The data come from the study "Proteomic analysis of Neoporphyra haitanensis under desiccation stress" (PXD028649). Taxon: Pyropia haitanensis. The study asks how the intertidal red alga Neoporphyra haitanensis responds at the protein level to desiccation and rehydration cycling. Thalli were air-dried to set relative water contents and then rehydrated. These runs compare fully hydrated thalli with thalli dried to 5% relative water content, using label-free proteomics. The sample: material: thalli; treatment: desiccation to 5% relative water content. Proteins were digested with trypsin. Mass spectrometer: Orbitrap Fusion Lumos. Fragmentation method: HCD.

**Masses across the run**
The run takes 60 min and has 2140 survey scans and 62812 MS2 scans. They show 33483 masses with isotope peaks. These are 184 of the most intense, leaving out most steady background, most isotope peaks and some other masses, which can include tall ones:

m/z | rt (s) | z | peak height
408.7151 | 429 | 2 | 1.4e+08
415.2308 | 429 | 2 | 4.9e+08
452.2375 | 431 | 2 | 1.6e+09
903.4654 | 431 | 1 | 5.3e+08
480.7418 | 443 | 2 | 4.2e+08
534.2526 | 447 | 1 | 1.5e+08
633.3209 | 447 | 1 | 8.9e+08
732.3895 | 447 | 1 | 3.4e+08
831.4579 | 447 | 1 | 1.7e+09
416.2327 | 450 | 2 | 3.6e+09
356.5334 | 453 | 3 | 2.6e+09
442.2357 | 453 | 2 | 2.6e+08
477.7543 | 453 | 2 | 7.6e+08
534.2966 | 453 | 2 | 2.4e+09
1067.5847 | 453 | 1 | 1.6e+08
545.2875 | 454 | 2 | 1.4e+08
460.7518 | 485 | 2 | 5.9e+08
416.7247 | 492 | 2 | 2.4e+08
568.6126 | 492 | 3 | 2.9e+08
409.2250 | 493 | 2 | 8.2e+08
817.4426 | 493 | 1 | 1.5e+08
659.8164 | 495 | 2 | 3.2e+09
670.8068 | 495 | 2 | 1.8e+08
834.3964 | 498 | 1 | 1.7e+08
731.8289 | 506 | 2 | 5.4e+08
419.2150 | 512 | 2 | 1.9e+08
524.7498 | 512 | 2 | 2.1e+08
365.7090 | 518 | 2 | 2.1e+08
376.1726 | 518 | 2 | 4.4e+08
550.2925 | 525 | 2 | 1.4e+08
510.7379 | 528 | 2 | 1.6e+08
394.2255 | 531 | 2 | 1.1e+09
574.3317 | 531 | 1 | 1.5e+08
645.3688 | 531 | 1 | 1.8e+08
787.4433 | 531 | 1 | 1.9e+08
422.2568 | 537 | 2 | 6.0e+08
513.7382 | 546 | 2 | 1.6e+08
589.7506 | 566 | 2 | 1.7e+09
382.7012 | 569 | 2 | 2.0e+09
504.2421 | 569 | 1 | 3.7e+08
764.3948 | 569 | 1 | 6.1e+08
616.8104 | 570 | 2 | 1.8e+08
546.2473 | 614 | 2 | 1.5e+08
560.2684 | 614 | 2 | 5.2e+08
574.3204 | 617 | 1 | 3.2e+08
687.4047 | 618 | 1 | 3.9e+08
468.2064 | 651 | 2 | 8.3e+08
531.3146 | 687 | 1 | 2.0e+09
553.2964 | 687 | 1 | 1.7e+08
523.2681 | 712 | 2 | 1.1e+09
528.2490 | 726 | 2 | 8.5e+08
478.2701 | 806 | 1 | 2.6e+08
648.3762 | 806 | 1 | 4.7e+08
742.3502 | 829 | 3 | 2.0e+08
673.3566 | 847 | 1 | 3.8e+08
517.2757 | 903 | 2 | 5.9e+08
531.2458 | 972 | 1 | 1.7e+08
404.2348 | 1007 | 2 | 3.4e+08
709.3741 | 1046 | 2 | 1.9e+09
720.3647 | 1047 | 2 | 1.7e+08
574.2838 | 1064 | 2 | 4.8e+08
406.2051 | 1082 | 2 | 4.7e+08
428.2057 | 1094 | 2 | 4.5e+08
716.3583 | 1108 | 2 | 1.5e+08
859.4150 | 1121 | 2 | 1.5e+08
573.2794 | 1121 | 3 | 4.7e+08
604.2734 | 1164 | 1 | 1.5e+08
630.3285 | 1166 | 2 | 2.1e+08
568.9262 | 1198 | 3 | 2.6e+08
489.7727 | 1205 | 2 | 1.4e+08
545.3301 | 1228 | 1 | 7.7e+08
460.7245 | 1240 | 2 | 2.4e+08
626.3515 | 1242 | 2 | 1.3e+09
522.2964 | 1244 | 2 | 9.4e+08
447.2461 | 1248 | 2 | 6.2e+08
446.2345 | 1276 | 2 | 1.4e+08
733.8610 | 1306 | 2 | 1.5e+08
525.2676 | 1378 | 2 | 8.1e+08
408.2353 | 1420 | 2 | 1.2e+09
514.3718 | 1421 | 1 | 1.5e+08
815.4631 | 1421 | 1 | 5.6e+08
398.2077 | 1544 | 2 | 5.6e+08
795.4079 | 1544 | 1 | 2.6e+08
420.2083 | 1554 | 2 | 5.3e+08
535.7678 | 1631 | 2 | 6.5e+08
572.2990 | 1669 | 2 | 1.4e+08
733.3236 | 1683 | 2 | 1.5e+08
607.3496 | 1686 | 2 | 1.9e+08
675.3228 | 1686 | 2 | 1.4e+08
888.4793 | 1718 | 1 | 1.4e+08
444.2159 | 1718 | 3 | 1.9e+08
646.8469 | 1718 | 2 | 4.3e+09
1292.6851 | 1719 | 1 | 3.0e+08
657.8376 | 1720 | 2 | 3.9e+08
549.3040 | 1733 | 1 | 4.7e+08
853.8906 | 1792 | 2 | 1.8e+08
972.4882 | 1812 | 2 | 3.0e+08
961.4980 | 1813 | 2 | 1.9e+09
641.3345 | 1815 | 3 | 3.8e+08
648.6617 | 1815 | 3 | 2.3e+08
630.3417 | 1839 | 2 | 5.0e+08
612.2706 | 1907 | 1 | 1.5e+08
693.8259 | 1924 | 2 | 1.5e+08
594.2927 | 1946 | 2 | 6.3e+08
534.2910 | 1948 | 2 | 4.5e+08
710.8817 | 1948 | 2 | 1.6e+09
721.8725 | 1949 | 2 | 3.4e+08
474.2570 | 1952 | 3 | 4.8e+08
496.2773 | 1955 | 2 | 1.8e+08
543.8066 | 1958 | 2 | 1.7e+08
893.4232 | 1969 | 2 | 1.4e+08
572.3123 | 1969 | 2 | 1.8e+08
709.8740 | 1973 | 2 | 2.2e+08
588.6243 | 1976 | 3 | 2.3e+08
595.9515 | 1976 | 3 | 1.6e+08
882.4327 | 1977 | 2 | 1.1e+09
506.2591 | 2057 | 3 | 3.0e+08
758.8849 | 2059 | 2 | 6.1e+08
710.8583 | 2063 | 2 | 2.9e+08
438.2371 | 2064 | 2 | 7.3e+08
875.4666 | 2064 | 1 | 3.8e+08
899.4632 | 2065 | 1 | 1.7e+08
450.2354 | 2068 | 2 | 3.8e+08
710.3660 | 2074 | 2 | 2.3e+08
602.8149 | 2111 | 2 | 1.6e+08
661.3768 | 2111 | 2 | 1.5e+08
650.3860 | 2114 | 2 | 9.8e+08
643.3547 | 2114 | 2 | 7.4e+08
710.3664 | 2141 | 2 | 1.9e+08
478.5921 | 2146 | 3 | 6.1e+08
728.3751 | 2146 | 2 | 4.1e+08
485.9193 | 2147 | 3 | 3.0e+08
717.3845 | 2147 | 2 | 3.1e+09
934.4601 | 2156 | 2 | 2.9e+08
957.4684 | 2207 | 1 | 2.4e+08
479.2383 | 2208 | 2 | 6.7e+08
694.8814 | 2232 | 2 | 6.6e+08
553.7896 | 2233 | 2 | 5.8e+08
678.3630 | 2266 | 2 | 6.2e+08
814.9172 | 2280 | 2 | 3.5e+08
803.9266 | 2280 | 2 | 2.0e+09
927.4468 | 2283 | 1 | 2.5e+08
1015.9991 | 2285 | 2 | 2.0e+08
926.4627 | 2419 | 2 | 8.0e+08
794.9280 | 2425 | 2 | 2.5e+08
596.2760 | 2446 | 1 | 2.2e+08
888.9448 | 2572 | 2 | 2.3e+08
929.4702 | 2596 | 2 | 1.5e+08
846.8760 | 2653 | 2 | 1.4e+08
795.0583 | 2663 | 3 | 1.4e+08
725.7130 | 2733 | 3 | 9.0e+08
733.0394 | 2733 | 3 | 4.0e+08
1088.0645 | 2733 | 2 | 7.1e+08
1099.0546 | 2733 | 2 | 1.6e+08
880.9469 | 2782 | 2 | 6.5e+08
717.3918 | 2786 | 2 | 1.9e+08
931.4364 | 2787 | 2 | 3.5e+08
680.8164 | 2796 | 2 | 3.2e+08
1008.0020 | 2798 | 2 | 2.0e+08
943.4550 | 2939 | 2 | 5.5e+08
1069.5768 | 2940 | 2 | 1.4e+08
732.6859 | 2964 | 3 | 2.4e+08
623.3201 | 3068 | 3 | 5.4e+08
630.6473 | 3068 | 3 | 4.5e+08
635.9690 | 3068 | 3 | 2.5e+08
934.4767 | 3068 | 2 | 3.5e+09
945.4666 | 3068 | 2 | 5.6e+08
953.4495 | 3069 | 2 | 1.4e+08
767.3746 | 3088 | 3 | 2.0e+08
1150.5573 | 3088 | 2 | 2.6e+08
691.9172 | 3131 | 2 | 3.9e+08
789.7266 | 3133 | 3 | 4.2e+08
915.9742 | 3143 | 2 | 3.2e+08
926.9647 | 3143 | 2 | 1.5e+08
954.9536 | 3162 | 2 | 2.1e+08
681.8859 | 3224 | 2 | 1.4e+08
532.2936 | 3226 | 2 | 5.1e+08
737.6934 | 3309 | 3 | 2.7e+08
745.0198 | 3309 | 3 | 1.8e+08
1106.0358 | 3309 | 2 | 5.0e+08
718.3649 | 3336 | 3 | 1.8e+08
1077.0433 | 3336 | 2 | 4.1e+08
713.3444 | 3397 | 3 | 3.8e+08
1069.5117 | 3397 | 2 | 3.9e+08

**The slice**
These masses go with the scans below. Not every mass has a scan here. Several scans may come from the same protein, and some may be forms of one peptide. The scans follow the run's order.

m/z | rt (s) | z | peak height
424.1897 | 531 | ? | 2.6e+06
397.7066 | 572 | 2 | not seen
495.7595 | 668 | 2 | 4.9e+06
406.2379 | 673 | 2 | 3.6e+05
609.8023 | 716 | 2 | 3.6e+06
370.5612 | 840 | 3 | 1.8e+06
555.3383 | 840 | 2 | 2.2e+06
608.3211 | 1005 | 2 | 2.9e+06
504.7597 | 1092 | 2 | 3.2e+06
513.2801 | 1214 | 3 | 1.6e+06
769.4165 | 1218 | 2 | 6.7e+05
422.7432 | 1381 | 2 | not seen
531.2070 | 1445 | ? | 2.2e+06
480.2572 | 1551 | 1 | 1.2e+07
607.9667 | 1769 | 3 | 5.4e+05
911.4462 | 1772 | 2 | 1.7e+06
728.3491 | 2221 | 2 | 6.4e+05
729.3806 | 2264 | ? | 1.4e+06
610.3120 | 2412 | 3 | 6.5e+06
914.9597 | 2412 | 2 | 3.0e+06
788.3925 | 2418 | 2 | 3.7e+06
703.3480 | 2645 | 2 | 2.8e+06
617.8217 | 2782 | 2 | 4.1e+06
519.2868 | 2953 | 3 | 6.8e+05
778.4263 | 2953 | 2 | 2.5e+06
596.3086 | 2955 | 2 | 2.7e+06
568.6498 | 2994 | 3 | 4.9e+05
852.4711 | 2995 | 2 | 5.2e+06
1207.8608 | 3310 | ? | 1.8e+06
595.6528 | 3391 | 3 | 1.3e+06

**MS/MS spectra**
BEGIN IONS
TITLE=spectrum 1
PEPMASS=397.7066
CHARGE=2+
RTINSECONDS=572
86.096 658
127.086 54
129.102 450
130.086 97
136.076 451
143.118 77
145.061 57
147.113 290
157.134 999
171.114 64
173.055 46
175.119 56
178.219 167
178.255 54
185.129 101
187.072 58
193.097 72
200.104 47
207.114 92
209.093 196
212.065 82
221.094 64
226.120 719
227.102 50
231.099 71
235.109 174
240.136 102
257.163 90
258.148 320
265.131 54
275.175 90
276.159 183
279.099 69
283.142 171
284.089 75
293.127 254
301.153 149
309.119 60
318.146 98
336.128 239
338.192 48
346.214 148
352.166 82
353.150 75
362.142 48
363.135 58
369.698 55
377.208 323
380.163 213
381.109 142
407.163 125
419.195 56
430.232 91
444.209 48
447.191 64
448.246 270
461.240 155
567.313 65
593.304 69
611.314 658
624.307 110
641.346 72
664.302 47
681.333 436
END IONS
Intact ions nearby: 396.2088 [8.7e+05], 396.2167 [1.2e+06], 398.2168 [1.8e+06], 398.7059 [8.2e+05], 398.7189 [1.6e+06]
Peptide: LGYDAQK, probability 0.98
From: Uncharacterized protein (I4F81_002477, A0ACC3BPP5, Pyropia yezoensis)
Fragment ions: 86.10 [imm. L/I]; 130.09 [y1-NH3]; 136.08 [imm. Y]; 143.12 [a2]; 147.11 [y1]; 171.11 [b2]; 257.16 [y2-H2O]; 258.15 [y2-NH3]; 275.18 [y2]; 346.21 [y3]; 407.16 [int(GYDA)]; 444.21 [y4-NH3]; 461.24 [y4]; 624.31 [y5]; 664.30 [y6-NH3]; 681.33 [y6]

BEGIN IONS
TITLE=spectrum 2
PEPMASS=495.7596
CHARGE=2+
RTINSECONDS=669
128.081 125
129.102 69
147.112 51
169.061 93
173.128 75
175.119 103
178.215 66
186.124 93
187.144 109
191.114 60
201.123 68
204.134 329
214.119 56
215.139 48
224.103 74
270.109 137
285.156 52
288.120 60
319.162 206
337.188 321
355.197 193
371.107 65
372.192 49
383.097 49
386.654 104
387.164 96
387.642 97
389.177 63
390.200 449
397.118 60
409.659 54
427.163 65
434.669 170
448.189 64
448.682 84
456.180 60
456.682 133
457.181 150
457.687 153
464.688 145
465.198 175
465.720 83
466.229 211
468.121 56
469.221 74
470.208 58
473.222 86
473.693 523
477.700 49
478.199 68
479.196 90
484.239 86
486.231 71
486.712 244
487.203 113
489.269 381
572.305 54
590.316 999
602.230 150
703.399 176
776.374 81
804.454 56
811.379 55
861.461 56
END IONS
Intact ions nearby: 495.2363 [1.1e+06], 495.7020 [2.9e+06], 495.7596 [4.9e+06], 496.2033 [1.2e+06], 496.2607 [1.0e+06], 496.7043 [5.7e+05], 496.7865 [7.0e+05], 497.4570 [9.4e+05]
Peptide: EGTITVADGK, probability 0.99
From: Uncharacterized protein (I4F81_002477, A0ACC3BPP5, Pyropia yezoensis)
Fragment ions: 129.10 [y1-H2O]; 147.11 [y1]; 169.06 [b2-H2O]; 186.12 [y2-H2O]; 204.13 [y2]; 270.11 [b3-H2O]; 288.12 [b3]; 319.16 [y3]; 372.19 [y4-H2O]; 390.20 [y4]; 484.24 [b5-H2O]; 489.27 [y5]; 572.31 [y6-H2O]; 590.32 [y6]; 703.40 [y7]; 804.45 [y8]; 861.46 [y9]

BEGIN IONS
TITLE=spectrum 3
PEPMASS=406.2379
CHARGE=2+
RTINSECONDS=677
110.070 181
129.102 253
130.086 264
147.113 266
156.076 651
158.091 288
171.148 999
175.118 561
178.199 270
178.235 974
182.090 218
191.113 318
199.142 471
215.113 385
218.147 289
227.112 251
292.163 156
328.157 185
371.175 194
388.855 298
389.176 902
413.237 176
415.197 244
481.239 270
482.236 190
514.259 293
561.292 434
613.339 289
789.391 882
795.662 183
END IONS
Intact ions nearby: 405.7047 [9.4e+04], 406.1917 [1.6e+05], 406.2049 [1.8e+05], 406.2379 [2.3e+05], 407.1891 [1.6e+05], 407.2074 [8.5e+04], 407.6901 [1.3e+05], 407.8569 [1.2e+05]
Peptide: VVVVSTAH, probability 0.99
From: Uncharacterized protein (I4F81_009152, A0ACC3C9I3, Pyropia yezoensis)
Fragment ions: 110.07 [imm. H]; 156.08 [y1]; 171.15 [a2]; 199.14 [b2]; 227.11 [y2]; 328.16 [y3]; 415.20 [y4]; 514.26 [y5]; 613.34 [y6]

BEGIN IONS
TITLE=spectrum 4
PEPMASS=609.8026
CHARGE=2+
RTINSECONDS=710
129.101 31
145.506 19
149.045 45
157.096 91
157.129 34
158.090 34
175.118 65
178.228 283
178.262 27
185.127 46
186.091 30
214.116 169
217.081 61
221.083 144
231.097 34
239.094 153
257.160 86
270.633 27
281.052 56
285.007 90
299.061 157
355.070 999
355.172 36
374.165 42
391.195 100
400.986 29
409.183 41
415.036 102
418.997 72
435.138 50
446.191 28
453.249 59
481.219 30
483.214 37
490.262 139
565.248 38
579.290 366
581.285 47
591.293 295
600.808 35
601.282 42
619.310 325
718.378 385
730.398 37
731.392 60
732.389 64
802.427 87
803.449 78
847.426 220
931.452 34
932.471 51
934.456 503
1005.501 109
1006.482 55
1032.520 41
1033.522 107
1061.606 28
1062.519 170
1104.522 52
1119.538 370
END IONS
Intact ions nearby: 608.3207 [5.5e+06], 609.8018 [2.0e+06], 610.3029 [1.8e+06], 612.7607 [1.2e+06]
Peptide: VGGASEVEVSER, probability 0.99
From: Uncharacterized protein (I4F81_002477, A0ACC3BPP5, Pyropia yezoensis)
Fragment ions: 129.10 [a2]; 157.10 [b2]; 158.09 [y1-NH3]; 175.12 [y1]; 214.12 [b3]; 217.08 [int(SE)]; 374.17 [y3-NH3]; 391.20 [y3]; 483.21 [b6-H2O]; 490.26 [y4]; 600.81 [p-H2O(2+)]; 601.28 [p-NH3(2+)]; 619.31 [y5]; 718.38 [y6]; 847.43 [y7]; 934.46 [y8]; 1005.50 [y9]; 1062.52 [y10]; 1119.54 [y11]

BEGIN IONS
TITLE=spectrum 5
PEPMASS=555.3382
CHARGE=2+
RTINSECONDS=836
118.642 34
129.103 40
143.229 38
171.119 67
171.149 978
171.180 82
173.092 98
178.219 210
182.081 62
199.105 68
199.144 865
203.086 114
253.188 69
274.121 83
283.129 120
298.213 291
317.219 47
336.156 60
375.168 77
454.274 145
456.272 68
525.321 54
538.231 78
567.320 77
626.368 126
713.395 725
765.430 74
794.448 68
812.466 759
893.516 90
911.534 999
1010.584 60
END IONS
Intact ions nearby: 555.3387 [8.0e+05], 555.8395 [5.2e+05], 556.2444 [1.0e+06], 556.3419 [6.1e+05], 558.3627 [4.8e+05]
Compared with scan 3, this peptide measures about 298.20 Da heavier. The peaks in common include scan 3's b2. Moved by the same mass: that scan's y1 to 454.27 (y4 here), y2 to 525.32 (y5 here), y3 to 626.37 (y6 here), y4 to 713.40 (y7 here), y5 to 812.47 (y8 here).
Peptide: VVVVSTAHGLK, probability 0.99
From: Uncharacterized protein (I4F81_009152, A0ACC3C9I3, Pyropia yezoensis)
Fragment ions: 129.10 [y1-H2O]; 171.15 [a2]; 173.09 [int(TA)]; 199.14 [b2]; 298.21 [b3]; 317.22 [y3]; 454.27 [y4]; 456.27 [y9(2+)]; 525.32 [y5]; 626.37 [y6]; 713.40 [y7]; 794.45 [y8-H2O]; 812.47 [y8]; 893.52 [y9-H2O]; 911.53 [y9]; 1010.58 [y10]

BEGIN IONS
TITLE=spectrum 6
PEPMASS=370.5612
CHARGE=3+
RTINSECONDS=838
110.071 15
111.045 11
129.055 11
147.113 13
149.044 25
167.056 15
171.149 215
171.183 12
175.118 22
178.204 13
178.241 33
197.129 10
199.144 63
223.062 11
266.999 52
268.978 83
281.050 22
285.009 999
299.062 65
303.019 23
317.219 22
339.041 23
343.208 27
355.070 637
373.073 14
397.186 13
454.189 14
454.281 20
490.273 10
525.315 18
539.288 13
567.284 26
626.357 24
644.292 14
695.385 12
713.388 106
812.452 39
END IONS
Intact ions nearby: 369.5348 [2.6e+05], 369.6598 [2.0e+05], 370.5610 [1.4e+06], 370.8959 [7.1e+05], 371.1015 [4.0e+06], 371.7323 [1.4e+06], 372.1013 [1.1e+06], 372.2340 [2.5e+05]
The same neutral mass as scan 5, at another charge and at about the same time. Recurring here: that scan's b2, y3, y4, y5, y6, y7 and y8.
Peptide: VVVVSTAHGLK, probability 0.99
From: Uncharacterized protein (I4F81_009152, A0ACC3C9I3, Pyropia yezoensis)
Fragment ions: 110.07 [imm. H]; 147.11 [y1]; 171.15 [a2]; 199.14 [b2]; 317.22 [y3]; 454.28 [y4]; 525.32 [y5]; 626.36 [y6]; 695.39 [y7-H2O]; 713.39 [y7]; 812.45 [y8]

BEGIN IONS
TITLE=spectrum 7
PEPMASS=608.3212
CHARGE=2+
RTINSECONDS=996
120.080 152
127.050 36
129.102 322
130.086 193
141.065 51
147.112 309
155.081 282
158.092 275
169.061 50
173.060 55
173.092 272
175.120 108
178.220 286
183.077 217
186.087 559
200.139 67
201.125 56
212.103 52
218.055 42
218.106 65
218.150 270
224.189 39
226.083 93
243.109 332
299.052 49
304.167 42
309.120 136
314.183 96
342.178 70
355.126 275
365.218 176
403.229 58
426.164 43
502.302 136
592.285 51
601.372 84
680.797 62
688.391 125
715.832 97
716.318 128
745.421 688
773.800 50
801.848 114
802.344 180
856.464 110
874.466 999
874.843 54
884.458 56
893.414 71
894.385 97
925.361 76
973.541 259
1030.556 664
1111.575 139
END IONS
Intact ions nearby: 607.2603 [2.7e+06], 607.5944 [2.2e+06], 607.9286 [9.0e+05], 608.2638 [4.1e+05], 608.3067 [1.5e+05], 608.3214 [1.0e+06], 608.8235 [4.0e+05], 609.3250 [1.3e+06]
Peptide: NAGVEGSVVVER, probability 0.99
From: Uncharacterized protein (I4F81_002477, A0ACC3BPP5, Pyropia yezoensis)
Fragment ions: 158.09 [a2]; 169.06 [b2-NH3]; 175.12 [y1]; 186.09 [b2]; 226.08 [b3-NH3]; 243.11 [b3]; 304.17 [y2]; 314.18 [a4]; 342.18 [b4]; 403.23 [y3]; 502.30 [y4]; 601.37 [y5]; 688.39 [y6]; 745.42 [y7]; 856.46 [y8-H2O]; 874.47 [y8]; 973.54 [y9]; 1030.56 [y10]

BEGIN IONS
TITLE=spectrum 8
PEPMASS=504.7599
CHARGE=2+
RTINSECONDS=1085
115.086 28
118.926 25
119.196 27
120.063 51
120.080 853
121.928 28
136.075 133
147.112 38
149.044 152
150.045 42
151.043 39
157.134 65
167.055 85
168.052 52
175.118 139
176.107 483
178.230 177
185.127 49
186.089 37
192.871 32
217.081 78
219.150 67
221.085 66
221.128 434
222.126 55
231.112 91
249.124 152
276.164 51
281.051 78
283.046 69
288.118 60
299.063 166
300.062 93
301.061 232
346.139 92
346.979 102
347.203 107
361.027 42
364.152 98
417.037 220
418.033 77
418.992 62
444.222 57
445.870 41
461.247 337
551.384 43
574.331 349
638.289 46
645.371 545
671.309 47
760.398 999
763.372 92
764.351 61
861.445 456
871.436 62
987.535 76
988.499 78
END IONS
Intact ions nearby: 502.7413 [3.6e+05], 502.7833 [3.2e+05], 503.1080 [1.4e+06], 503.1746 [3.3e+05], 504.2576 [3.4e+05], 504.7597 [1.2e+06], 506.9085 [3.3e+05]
Peptide: FTDALNATR, probability 0.99
From: Uncharacterized protein (I4F81_002477, A0ACC3BPP5, Pyropia yezoensis)
Fragment ions: 120.08 [imm. F]; 157.13 [int(AL-CO)]; 175.12 [y1]; 185.13 [int(AL)]; 186.09 [int(NA)]; 217.08 [int(TD)]; 221.13 [a2]; 222.13 [y4-H2O(2+)]; 231.11 [b2-H2O]; 249.12 [b2]; 276.16 [y2]; 288.12 [int(TDA)]; 346.14 [b3-H2O]; 347.20 [y3]; 364.15 [b3]; 444.22 [y4-NH3]; 461.25 [y4]; 574.33 [y5]; 645.37 [y6]; 760.40 [y7]; 861.45 [y8]

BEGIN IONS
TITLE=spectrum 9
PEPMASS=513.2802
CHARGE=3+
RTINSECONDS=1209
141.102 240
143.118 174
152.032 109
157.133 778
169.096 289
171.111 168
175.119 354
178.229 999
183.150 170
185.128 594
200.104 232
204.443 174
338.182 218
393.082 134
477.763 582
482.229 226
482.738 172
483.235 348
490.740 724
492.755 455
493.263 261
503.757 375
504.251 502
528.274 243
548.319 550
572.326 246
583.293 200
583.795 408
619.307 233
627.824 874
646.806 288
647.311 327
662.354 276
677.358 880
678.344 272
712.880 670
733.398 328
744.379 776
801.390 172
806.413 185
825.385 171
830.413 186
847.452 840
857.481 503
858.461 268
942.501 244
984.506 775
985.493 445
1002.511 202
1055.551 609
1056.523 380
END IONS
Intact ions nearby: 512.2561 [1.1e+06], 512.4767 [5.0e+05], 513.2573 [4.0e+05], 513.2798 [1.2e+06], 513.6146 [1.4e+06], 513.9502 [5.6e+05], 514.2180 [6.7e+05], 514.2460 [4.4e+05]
Peptide: LAVAQAHNANPLYR, probability 0.99
From: Uncharacterized protein (I4F81_009152, A0ACC3C9I3, Pyropia yezoensis)
Fragment ions: 143.12 [int(AV-CO)]; 157.13 [a2]; 171.11 [int(AV)]; 175.12 [y1]; 185.13 [b2]; 200.10 [int(AQ)]; 338.18 [y2]; 492.76 [y8(2+)]; 528.27 [y9(2+)]; 548.32 [y4]; 583.80 [y10-NH3(2+)]; 619.31 [y11-NH3(2+)]; 627.82 [y11(2+)]; 662.35 [y5]; 677.36 [y12(2+)]; 712.88 [y13(2+)]; 733.40 [y6]; 830.41 [y7-NH3]; 847.45 [y7]; 858.46 [b9-H2O]; 984.51 [y8]; 1055.55 [y9]

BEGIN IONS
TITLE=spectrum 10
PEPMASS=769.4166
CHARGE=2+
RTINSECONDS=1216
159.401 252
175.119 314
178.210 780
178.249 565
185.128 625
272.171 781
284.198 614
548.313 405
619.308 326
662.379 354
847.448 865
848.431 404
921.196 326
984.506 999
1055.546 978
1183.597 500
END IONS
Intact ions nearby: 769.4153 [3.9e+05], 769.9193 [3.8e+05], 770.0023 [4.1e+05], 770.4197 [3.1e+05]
Same neutral mass as scan 9, in a different charge state and at about the same time. The peaks in common include that scan's b2, y1, y4, y7, y8 and y9.
Peptide: LAVAQAHNANPLYR, probability 0.99
From: Uncharacterized protein (I4F81_009152, A0ACC3C9I3, Pyropia yezoensis)
Fragment ions: 175.12 [y1]; 185.13 [b2]; 284.20 [b3]; 548.31 [y4]; 619.31 [y11-NH3(2+)]; 847.45 [y7]; 984.51 [y8]; 1055.55 [y9]; 1183.60 [y10]

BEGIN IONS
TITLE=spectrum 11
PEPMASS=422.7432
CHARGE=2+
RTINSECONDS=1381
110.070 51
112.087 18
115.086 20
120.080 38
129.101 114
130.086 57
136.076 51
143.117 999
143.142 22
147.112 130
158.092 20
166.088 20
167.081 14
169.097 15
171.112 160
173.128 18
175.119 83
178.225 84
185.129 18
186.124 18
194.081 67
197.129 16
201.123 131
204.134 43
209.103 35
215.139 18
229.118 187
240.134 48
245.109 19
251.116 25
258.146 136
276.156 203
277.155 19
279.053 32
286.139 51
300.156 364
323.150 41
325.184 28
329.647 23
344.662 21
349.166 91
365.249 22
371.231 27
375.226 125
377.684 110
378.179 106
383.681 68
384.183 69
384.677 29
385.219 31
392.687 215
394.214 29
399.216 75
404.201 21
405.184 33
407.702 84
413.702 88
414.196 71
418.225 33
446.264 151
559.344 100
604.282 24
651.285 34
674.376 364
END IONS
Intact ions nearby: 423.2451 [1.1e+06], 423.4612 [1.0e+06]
Peptide: GIDLAVEK, probability 0.99
From: Uncharacterized protein (I4F81_002477, A0ACC3BPP5, Pyropia yezoensis)
Fragment ions: 129.10 [y1-H2O]; 130.09 [y1-NH3]; 143.12 [a2]; 147.11 [y1]; 171.11 [b2]; 185.13 [int(LA)]; 201.12 [int(ID-CO)]; 229.12 [int(ID)]; 258.15 [a3]; 276.16 [y2]; 286.14 [b3]; 300.16 [int(DLA)]; 371.23 [a4]; 375.23 [y3]; 385.22 [y7-H2O(2+)]; 399.22 [b4]; 446.26 [y4]; 559.34 [y5]; 674.38 [y6]

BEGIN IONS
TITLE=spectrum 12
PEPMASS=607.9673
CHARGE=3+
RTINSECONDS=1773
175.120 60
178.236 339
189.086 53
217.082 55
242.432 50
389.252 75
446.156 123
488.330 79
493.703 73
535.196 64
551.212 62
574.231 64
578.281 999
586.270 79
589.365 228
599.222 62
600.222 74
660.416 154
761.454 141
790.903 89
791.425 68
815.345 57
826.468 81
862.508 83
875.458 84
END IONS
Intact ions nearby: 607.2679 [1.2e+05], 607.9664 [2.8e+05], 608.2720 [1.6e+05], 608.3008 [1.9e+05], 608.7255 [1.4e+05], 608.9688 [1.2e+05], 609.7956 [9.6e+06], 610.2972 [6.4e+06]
Peptide: DTNDIAGDGTTTATVLTR, probability 0.90
From: Uncharacterized protein (I4F81_002477, A0ACC3BPP5, Pyropia yezoensis)
Fragment ions: 175.12 [y1]; 189.09 [a2]; 217.08 [b2]; 389.25 [y3]; 446.16 [b4]; 488.33 [y4]; 589.37 [y5]; 660.42 [y6]; 761.45 [y7]; 862.51 [y8]

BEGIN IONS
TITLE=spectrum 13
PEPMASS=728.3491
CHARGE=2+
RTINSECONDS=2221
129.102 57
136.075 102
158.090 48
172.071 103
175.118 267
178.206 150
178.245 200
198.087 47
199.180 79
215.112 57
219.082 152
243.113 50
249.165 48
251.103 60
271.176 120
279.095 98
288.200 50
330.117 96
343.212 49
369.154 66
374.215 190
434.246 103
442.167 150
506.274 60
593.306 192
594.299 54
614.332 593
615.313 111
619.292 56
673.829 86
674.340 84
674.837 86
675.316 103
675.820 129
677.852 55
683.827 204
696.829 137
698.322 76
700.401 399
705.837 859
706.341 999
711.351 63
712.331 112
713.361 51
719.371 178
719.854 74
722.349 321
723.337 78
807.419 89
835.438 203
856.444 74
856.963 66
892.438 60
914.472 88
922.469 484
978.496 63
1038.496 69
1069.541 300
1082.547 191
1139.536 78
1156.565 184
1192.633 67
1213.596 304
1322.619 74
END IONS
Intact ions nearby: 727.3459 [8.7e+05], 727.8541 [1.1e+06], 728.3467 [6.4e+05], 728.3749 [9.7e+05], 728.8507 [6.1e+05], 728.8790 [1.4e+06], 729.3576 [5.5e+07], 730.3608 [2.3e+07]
Peptide: GGGAGSFSIESYAPR, probability 0.99
From: Uncharacterized protein (I4F81_001563, A0ACC3BLV2, Pyropia yezoensis)
Fragment ions: 136.08 [imm. Y]; 158.09 [y1-NH3]; 172.07 [b3]; 175.12 [y1]; 243.11 [b4]; 343.21 [y3]; 369.15 [b6-H2O]; 506.27 [y4]; 593.31 [y5]; 722.35 [y6]; 835.44 [y7]; 922.47 [y8]; 1069.54 [y9]; 1139.54 [y10-NH3]; 1156.57 [y10]; 1213.60 [y11]

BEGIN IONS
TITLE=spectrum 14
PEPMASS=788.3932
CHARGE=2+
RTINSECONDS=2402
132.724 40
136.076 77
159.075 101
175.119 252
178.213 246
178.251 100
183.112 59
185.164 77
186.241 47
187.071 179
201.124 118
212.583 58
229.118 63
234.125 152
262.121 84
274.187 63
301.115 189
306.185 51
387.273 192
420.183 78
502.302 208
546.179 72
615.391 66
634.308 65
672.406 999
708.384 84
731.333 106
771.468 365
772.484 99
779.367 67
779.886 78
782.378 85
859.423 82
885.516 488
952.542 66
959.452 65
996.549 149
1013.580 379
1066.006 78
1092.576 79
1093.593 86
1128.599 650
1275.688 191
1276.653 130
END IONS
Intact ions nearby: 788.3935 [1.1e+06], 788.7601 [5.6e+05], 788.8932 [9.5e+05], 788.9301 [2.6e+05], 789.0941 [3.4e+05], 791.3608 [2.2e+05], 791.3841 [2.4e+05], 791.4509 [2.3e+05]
Peptide: GENFDQNVGIDIVR, probability 0.99
From: Uncharacterized protein (I4F81_002477, A0ACC3BPP5, Pyropia yezoensis)
Fragment ions: 159.08 [a2]; 175.12 [y1]; 187.07 [b2]; 201.12 [int(ID-CO)]; 229.12 [int(ID)]; 234.13 [int(NF-CO)]; 262.12 [int(NF)]; 274.19 [y2]; 301.12 [b3]; 387.27 [y3]; 502.30 [y4]; 546.18 [b5-NH3]; 615.39 [y5]; 672.41 [y6]; 771.47 [y7]; 779.89 [p-NH3(2+)]; 885.52 [y8]; 996.55 [y9-NH3]; 1013.58 [y9]; 1128.60 [y10]; 1275.69 [y11]

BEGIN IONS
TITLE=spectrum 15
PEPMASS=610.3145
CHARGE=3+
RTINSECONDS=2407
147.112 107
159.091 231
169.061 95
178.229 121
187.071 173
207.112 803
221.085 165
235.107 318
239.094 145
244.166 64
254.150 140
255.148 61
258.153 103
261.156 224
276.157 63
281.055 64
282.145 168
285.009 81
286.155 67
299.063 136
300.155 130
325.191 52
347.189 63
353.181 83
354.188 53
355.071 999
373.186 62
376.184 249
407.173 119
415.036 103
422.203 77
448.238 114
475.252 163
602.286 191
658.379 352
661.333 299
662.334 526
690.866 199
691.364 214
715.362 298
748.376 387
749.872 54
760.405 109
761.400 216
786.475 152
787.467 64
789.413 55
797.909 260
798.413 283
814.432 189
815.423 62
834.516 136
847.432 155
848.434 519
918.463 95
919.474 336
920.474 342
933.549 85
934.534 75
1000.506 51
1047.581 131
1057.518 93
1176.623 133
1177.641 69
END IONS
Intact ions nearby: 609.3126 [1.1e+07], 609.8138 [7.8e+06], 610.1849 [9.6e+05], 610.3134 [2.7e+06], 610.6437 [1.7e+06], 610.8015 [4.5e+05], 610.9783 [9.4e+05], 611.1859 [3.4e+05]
Peptide: AYVDGFENFKPITAEK, probability 0.90
From: Uncharacterized protein (I4F81_009152, A0ACC3C9I3, Pyropia yezoensis)
Fragment ions: 147.11 [y1]; 207.11 [a2]; 235.11 [b2]; 276.16 [y2]; 347.19 [y3]; 448.24 [y4]; 658.38 [y6]; 690.87 [y12(2+)]; 691.36 [y12(2+) iso1]; 748.38 [y13(2+)]; 786.48 [y7]; 797.91 [y14(2+)]; 798.41 [y14(2+) iso1]; 933.55 [y8]; 1047.58 [y9]; 1176.62 [y10]

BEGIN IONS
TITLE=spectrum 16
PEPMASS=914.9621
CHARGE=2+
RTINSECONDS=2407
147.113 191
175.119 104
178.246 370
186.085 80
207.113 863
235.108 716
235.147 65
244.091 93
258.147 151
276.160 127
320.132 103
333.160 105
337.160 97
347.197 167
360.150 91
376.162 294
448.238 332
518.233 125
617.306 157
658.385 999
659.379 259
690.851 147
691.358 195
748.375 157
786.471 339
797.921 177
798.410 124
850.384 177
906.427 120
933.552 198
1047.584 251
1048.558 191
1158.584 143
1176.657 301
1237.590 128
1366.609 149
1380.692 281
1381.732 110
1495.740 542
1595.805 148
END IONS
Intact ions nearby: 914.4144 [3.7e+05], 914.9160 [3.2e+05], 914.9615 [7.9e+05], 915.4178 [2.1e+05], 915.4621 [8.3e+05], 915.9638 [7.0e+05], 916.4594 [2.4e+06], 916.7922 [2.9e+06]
The same neutral mass as scan 15, in a different charge state and at about the same time. The peaks in common include scan 15's y4, y6, y7, y8, y9, y12(2+), y13(2+) and y14(2+).
Peptide: AYVDGFENFKPITAEK, probability 0.99
From: Uncharacterized protein (I4F81_009152, A0ACC3C9I3, Pyropia yezoensis)
Fragment ions: 147.11 [y1]; 207.11 [a2]; 235.11 [b2]; 244.09 [int(EN)]; 258.15 [y2-H2O]; 276.16 [y2]; 347.20 [y3]; 448.24 [y4]; 658.39 [y6]; 690.85 [y12(2+)]; 691.36 [y12(2+) iso1]; 748.38 [y13(2+)]; 786.47 [y7]; 797.92 [y14(2+)]; 933.55 [y8]; 1047.58 [y9]; 1380.69 [y12]; 1495.74 [y13]

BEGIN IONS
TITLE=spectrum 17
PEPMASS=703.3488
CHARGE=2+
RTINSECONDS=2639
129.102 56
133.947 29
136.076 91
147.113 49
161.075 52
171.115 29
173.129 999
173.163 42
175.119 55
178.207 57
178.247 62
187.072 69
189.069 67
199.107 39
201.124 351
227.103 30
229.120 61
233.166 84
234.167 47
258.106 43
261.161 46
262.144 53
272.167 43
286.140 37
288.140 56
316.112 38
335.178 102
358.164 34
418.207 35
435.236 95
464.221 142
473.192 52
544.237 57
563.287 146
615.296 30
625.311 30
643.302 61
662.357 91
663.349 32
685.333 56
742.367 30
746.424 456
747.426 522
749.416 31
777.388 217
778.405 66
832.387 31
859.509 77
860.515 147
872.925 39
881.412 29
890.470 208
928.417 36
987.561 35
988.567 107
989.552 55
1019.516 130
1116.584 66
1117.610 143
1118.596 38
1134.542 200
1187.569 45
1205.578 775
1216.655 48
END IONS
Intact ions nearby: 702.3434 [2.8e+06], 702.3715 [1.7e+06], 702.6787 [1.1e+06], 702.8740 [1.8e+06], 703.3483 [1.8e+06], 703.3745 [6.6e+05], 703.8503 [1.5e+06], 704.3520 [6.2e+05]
Peptide: TVADELDVVEGMK, probability 0.99
From: Uncharacterized protein (I4F81_002477, A0ACC3BPP5, Pyropia yezoensis)
Fragment ions: 129.10 [y1-H2O]; 147.11 [y1]; 161.08 [int(GM-CO)]; 171.12 [int(VA)]; 173.13 [a2]; 187.07 [int(AD)]; 189.07 [int(GM)]; 201.12 [b2]; 229.12 [int(LD)]; 286.14 [int(VAD)]; 335.18 [y3]; 358.16 [int(DEL)]; 464.22 [y4]; 473.19 [int(DELD)]; 563.29 [y5]; 662.36 [y6]; 777.39 [y7]; 890.47 [y8]; 1019.52 [y9]; 1134.54 [y10]; 1187.57 [y11-H2O]; 1205.58 [y11]

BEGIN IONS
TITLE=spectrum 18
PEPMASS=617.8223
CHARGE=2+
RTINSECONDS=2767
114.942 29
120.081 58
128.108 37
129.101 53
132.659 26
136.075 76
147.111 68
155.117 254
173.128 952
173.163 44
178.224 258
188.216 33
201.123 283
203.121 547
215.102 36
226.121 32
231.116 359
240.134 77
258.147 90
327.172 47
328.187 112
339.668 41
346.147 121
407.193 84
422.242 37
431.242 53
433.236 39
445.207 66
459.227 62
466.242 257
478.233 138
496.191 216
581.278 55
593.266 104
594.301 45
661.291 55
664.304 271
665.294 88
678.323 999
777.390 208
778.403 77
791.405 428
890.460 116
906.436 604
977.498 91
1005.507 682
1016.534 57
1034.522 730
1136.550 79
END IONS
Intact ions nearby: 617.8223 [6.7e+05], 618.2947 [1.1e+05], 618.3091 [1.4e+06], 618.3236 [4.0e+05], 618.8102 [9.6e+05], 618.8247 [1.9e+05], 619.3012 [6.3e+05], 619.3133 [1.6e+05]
Peptide: TVGSLIADAMEK, probability 0.99
From: Uncharacterized protein (I4F81_002477, A0ACC3BPP5, Pyropia yezoensis)
Fragment ions: 129.10 [y1-H2O]; 147.11 [y1]; 173.13 [a2]; 201.12 [b2]; 240.13 [b3-H2O]; 258.15 [b3]; 327.17 [b4-H2O]; 407.19 [y3]; 478.23 [y4]; 593.27 [y5]; 664.30 [y6]; 777.39 [y7]; 890.46 [y8]; 977.50 [y9]; 1034.52 [y10]

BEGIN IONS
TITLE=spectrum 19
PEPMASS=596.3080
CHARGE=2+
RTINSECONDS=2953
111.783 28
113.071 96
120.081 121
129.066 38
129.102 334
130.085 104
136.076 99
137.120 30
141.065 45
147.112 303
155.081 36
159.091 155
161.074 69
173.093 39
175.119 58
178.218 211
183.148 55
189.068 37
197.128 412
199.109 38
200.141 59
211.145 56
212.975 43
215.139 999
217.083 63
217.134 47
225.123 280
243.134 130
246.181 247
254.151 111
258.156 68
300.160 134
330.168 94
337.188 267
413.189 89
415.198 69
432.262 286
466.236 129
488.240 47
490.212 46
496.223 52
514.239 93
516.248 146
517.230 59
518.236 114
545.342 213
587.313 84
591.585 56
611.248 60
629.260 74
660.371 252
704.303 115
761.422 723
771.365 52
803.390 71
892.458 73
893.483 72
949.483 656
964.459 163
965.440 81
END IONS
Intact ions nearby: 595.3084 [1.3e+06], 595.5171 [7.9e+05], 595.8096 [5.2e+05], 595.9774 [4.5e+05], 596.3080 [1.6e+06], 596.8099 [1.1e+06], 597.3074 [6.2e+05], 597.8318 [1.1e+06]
Peptide: ELGMTDLWVK, probability 0.99
From: Uncharacterized protein (I4F81_009152, A0ACC3C9I3, Pyropia yezoensis)
Fragment ions: 129.10 [y1-H2O]; 130.09 [y1-NH3]; 147.11 [y1]; 159.09 [imm. W]; 161.07 [int(GM-CO)]; 189.07 [int(GM)]; 215.14 [a2]; 217.08 [int(TD)]; 225.12 [b2-H2O]; 243.13 [b2]; 246.18 [y2]; 300.16 [b3]; 330.17 [int(TDL)]; 413.19 [b4-H2O]; 415.20 [int(DLW)]; 432.26 [y3]; 466.24 [y8-H2O(2+)]; 514.24 [b5-H2O]; 516.25 [int(TDLW)]; 545.34 [y4]; 629.26 [b6-H2O]; 660.37 [y5]; 761.42 [y6]; 892.46 [y7]; 949.48 [y8]

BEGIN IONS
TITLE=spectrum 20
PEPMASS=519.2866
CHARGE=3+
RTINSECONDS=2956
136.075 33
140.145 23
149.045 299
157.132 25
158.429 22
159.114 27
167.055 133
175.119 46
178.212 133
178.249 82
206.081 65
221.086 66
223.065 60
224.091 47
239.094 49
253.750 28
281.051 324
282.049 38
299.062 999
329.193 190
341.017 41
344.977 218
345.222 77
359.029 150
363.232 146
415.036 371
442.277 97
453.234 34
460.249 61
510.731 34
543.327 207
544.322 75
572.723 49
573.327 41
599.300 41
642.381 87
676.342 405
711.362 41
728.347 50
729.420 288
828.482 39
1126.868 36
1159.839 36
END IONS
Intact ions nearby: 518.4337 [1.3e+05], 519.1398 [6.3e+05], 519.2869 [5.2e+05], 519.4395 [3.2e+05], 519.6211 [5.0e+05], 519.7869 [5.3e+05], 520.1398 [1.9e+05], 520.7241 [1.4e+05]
Peptide: GVNSLADAVSVTLGPR, probability 0.90
From: Uncharacterized protein (I4F81_002477, A0ACC3BPP5, Pyropia yezoensis)
Fragment ions: 175.12 [y1]; 329.19 [y3]; 442.28 [y4]; 543.33 [y5]; 642.38 [y6]; 728.35 [b8]; 729.42 [y7]; 828.48 [y8]

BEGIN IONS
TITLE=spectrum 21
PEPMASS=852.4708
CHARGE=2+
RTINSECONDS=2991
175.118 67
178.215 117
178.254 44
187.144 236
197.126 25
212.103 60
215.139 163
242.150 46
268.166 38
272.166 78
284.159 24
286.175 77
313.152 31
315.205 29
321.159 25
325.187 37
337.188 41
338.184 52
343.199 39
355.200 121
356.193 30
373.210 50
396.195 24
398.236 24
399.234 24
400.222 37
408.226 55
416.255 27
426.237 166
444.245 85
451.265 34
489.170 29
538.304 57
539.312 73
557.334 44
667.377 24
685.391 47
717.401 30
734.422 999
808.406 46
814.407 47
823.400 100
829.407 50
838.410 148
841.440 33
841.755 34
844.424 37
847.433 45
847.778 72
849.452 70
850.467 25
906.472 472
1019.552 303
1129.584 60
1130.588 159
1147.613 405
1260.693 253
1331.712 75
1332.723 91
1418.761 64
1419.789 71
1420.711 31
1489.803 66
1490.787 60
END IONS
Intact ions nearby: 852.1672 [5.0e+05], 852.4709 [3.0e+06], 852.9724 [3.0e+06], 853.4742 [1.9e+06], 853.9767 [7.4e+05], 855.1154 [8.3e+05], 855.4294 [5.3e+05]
Peptide: TLASAIQIGDPVSIYR, probability 0.99
From: Uncharacterized protein (I4F81_009152, A0ACC3C9I3, Pyropia yezoensis)
Fragment ions: 175.12 [y1]; 187.14 [a2]; 197.13 [b2-H2O]; 215.14 [b2]; 242.15 [int(IQ)]; 268.17 [b3-H2O]; 284.16 [int(PVS)]; 286.18 [b3]; 321.16 [y2-NH3]; 338.18 [y2]; 343.20 [int(LASA)]; 355.20 [b4-H2O]; 373.21 [b4]; 400.22 [int(SAIQ)]; 426.24 [b5-H2O]; 444.25 [b5]; 451.27 [y3]; 538.30 [y4]; 539.31 [b6-H2O]; 557.33 [b6]; 667.38 [b7-H2O]; 685.39 [b7]; 717.40 [y6-NH3]; 734.42 [y6]; 849.45 [y7]; 906.47 [y8]; 1019.55 [y9]; 1129.58 [y10-H2O]; 1130.59 [y10-NH3]; 1147.61 [y10]; 1260.69 [y11]; 1331.71 [y12]; 1332.72 [y12 iso1]; 1418.76 [y13]; 1489.80 [y14]

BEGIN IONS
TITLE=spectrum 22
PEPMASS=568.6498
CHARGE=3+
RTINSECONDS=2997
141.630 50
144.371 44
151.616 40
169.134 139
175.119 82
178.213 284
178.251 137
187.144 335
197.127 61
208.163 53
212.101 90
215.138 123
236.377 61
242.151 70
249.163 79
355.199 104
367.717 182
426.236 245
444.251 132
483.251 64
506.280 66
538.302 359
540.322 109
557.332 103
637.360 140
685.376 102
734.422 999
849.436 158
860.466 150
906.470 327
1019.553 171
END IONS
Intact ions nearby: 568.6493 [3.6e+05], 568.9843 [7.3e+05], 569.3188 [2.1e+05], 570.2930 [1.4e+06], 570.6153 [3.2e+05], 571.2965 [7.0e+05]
The same neutral mass as scan 21, at another charge and at about the same time. Recurring here: scan 21's b6, b7, y1, y4, y6, y7, y8 and y9.
Peptide: TLASAIQIGDPVSIYR, probability 0.99
From: Uncharacterized protein (I4F81_009152, A0ACC3C9I3, Pyropia yezoensis)
Fragment ions: 175.12 [y1]; 187.14 [a2]; 197.13 [b2-H2O]; 215.14 [b2]; 242.15 [int(IQ)]; 355.20 [b4-H2O]; 367.72 [y6(2+)]; 426.24 [b5-H2O]; 444.25 [b5]; 538.30 [y4]; 557.33 [b6]; 637.36 [y5]; 685.38 [b7]; 734.42 [y6]; 849.44 [y7]; 906.47 [y8]; 1019.55 [y9]

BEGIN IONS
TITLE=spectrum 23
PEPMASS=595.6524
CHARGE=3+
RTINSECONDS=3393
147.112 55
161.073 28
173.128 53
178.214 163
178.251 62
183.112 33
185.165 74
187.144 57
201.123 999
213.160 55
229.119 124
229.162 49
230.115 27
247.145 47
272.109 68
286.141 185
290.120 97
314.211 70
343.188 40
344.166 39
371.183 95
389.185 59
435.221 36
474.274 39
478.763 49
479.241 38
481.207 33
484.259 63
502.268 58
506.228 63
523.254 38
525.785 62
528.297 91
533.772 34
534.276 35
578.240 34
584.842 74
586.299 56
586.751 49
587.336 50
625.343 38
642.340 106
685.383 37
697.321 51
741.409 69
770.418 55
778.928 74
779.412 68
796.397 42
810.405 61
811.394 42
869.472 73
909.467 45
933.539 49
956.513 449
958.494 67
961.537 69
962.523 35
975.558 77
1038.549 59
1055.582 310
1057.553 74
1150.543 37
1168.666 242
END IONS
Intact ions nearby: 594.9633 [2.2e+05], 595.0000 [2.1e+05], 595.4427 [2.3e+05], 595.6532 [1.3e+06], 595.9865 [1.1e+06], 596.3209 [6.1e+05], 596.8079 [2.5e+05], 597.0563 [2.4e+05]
Peptide: DLGMTVLVSQVNHMIK, probability 0.99
From: Uncharacterized protein (I4F81_009152, A0ACC3C9I3, Pyropia yezoensis)
Fragment ions: 147.11 [y1]; 185.17 [int(VL-CO)]; 201.12 [a2]; 213.16 [int(VL)]; 229.12 [b2]; 272.11 [int(GMT-H2O)]; 286.14 [b3]; 290.12 [int(GMT)]; 314.21 [int(TVL)]; 389.19 [int(GMTV)]; 478.76 [y8(2+)]; 479.24 [int(QVNH)]; 528.30 [y4]; 584.84 [y10(2+)]; 642.34 [y5]; 741.41 [y6]; 770.42 [y14-NH3(2+)]; 778.93 [y14(2+)]; 811.39 [b15-NH3(2+)]; 869.47 [y7]; 956.51 [y8]; 1038.55 [y9-NH3]; 1055.58 [y9]; 1168.67 [y10]

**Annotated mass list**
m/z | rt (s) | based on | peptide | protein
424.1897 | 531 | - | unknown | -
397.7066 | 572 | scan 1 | LGYDAQK | Uncharacterized protein (A0ACC3BPP5)
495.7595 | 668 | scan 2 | EGTITVADGK | Uncharacterized protein (A0ACC3BPP5)
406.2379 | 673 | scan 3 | VVVVSTAH | Uncharacterized protein (A0ACC3C9I3)
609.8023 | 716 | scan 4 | VGGASEVEVSER | Uncharacterized protein (A0ACC3BPP5)
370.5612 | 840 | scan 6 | VVVVSTAHGLK | Uncharacterized protein (A0ACC3C9I3)
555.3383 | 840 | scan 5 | VVVVSTAHGLK | Uncharacterized protein (A0ACC3C9I3)
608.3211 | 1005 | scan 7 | NAGVEGSVVVER | Uncharacterized protein (A0ACC3BPP5)
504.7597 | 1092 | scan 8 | FTDALNATR | Uncharacterized protein (A0ACC3BPP5)
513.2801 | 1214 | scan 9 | LAVAQAHNANPLYR | Uncharacterized protein (A0ACC3C9I3)
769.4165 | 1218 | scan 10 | LAVAQAHNANPLYR | Uncharacterized protein (A0ACC3C9I3)
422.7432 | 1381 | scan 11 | GIDLAVEK | Uncharacterized protein (A0ACC3BPP5)
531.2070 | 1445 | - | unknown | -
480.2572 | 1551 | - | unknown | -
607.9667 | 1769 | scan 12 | DTNDIAGDGTTTATVLTR | Uncharacterized protein (A0ACC3BPP5)
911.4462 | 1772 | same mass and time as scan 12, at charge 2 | DTNDIAGDGTTTATVLTR | Uncharacterized protein (A0ACC3BPP5)
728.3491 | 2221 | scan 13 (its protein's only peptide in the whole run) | GGGAGSFSIESYAPR | Uncharacterized protein (A0ACC3BLV2) (rests on one peptide)
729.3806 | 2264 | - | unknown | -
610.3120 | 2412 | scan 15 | AYVDGFENFKPITAEK | Uncharacterized protein (A0ACC3C9I3)
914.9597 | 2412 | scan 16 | AYVDGFENFKPITAEK | Uncharacterized protein (A0ACC3C9I3)
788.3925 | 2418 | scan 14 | GENFDQNVGIDIVR | Uncharacterized protein (A0ACC3BPP5)
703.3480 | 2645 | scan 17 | TVADELDVVEGMK | Uncharacterized protein (A0ACC3BPP5)
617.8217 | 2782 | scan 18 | TVGSLIADAMEK | Uncharacterized protein (A0ACC3BPP5)
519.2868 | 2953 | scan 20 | GVNSLADAVSVTLGPR | Uncharacterized protein (A0ACC3BPP5)
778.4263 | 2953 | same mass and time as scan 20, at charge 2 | GVNSLADAVSVTLGPR | Uncharacterized protein (A0ACC3BPP5)
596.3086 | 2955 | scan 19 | ELGMTDLWVK | Uncharacterized protein (A0ACC3C9I3)
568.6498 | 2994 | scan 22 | TLASAIQIGDPVSIYR | Uncharacterized protein (A0ACC3C9I3)
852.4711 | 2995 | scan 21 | TLASAIQIGDPVSIYR | Uncharacterized protein (A0ACC3C9I3)
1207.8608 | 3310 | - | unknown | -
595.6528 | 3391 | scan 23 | DLGMTVLVSQVNHMIK | Uncharacterized protein (A0ACC3C9I3)

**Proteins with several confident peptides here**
- Scans 1, 2, 4, 7, 8, 11, 12, 14, 17, 18 and 20: 11 peptides of Uncharacterized protein (I4F81_002477, A0ACC3BPP5, Pyropia yezoensis). These scans cover residues 50-65, 111-128, 150-157, 188-199, 203-225, 412-423, 427-435, 463-476, 489-500 and 510-516 of its 591 residues.
- Scans 3, 5, 6, 9, 10, 15, 16, 19, 21, 22 and 23: 7 peptides of Uncharacterized protein (I4F81_009152, A0ACC3C9I3, Pyropia yezoensis). These scans cover residues 197-206, 218-233, 376-421 and 481-491 of its 535 residues.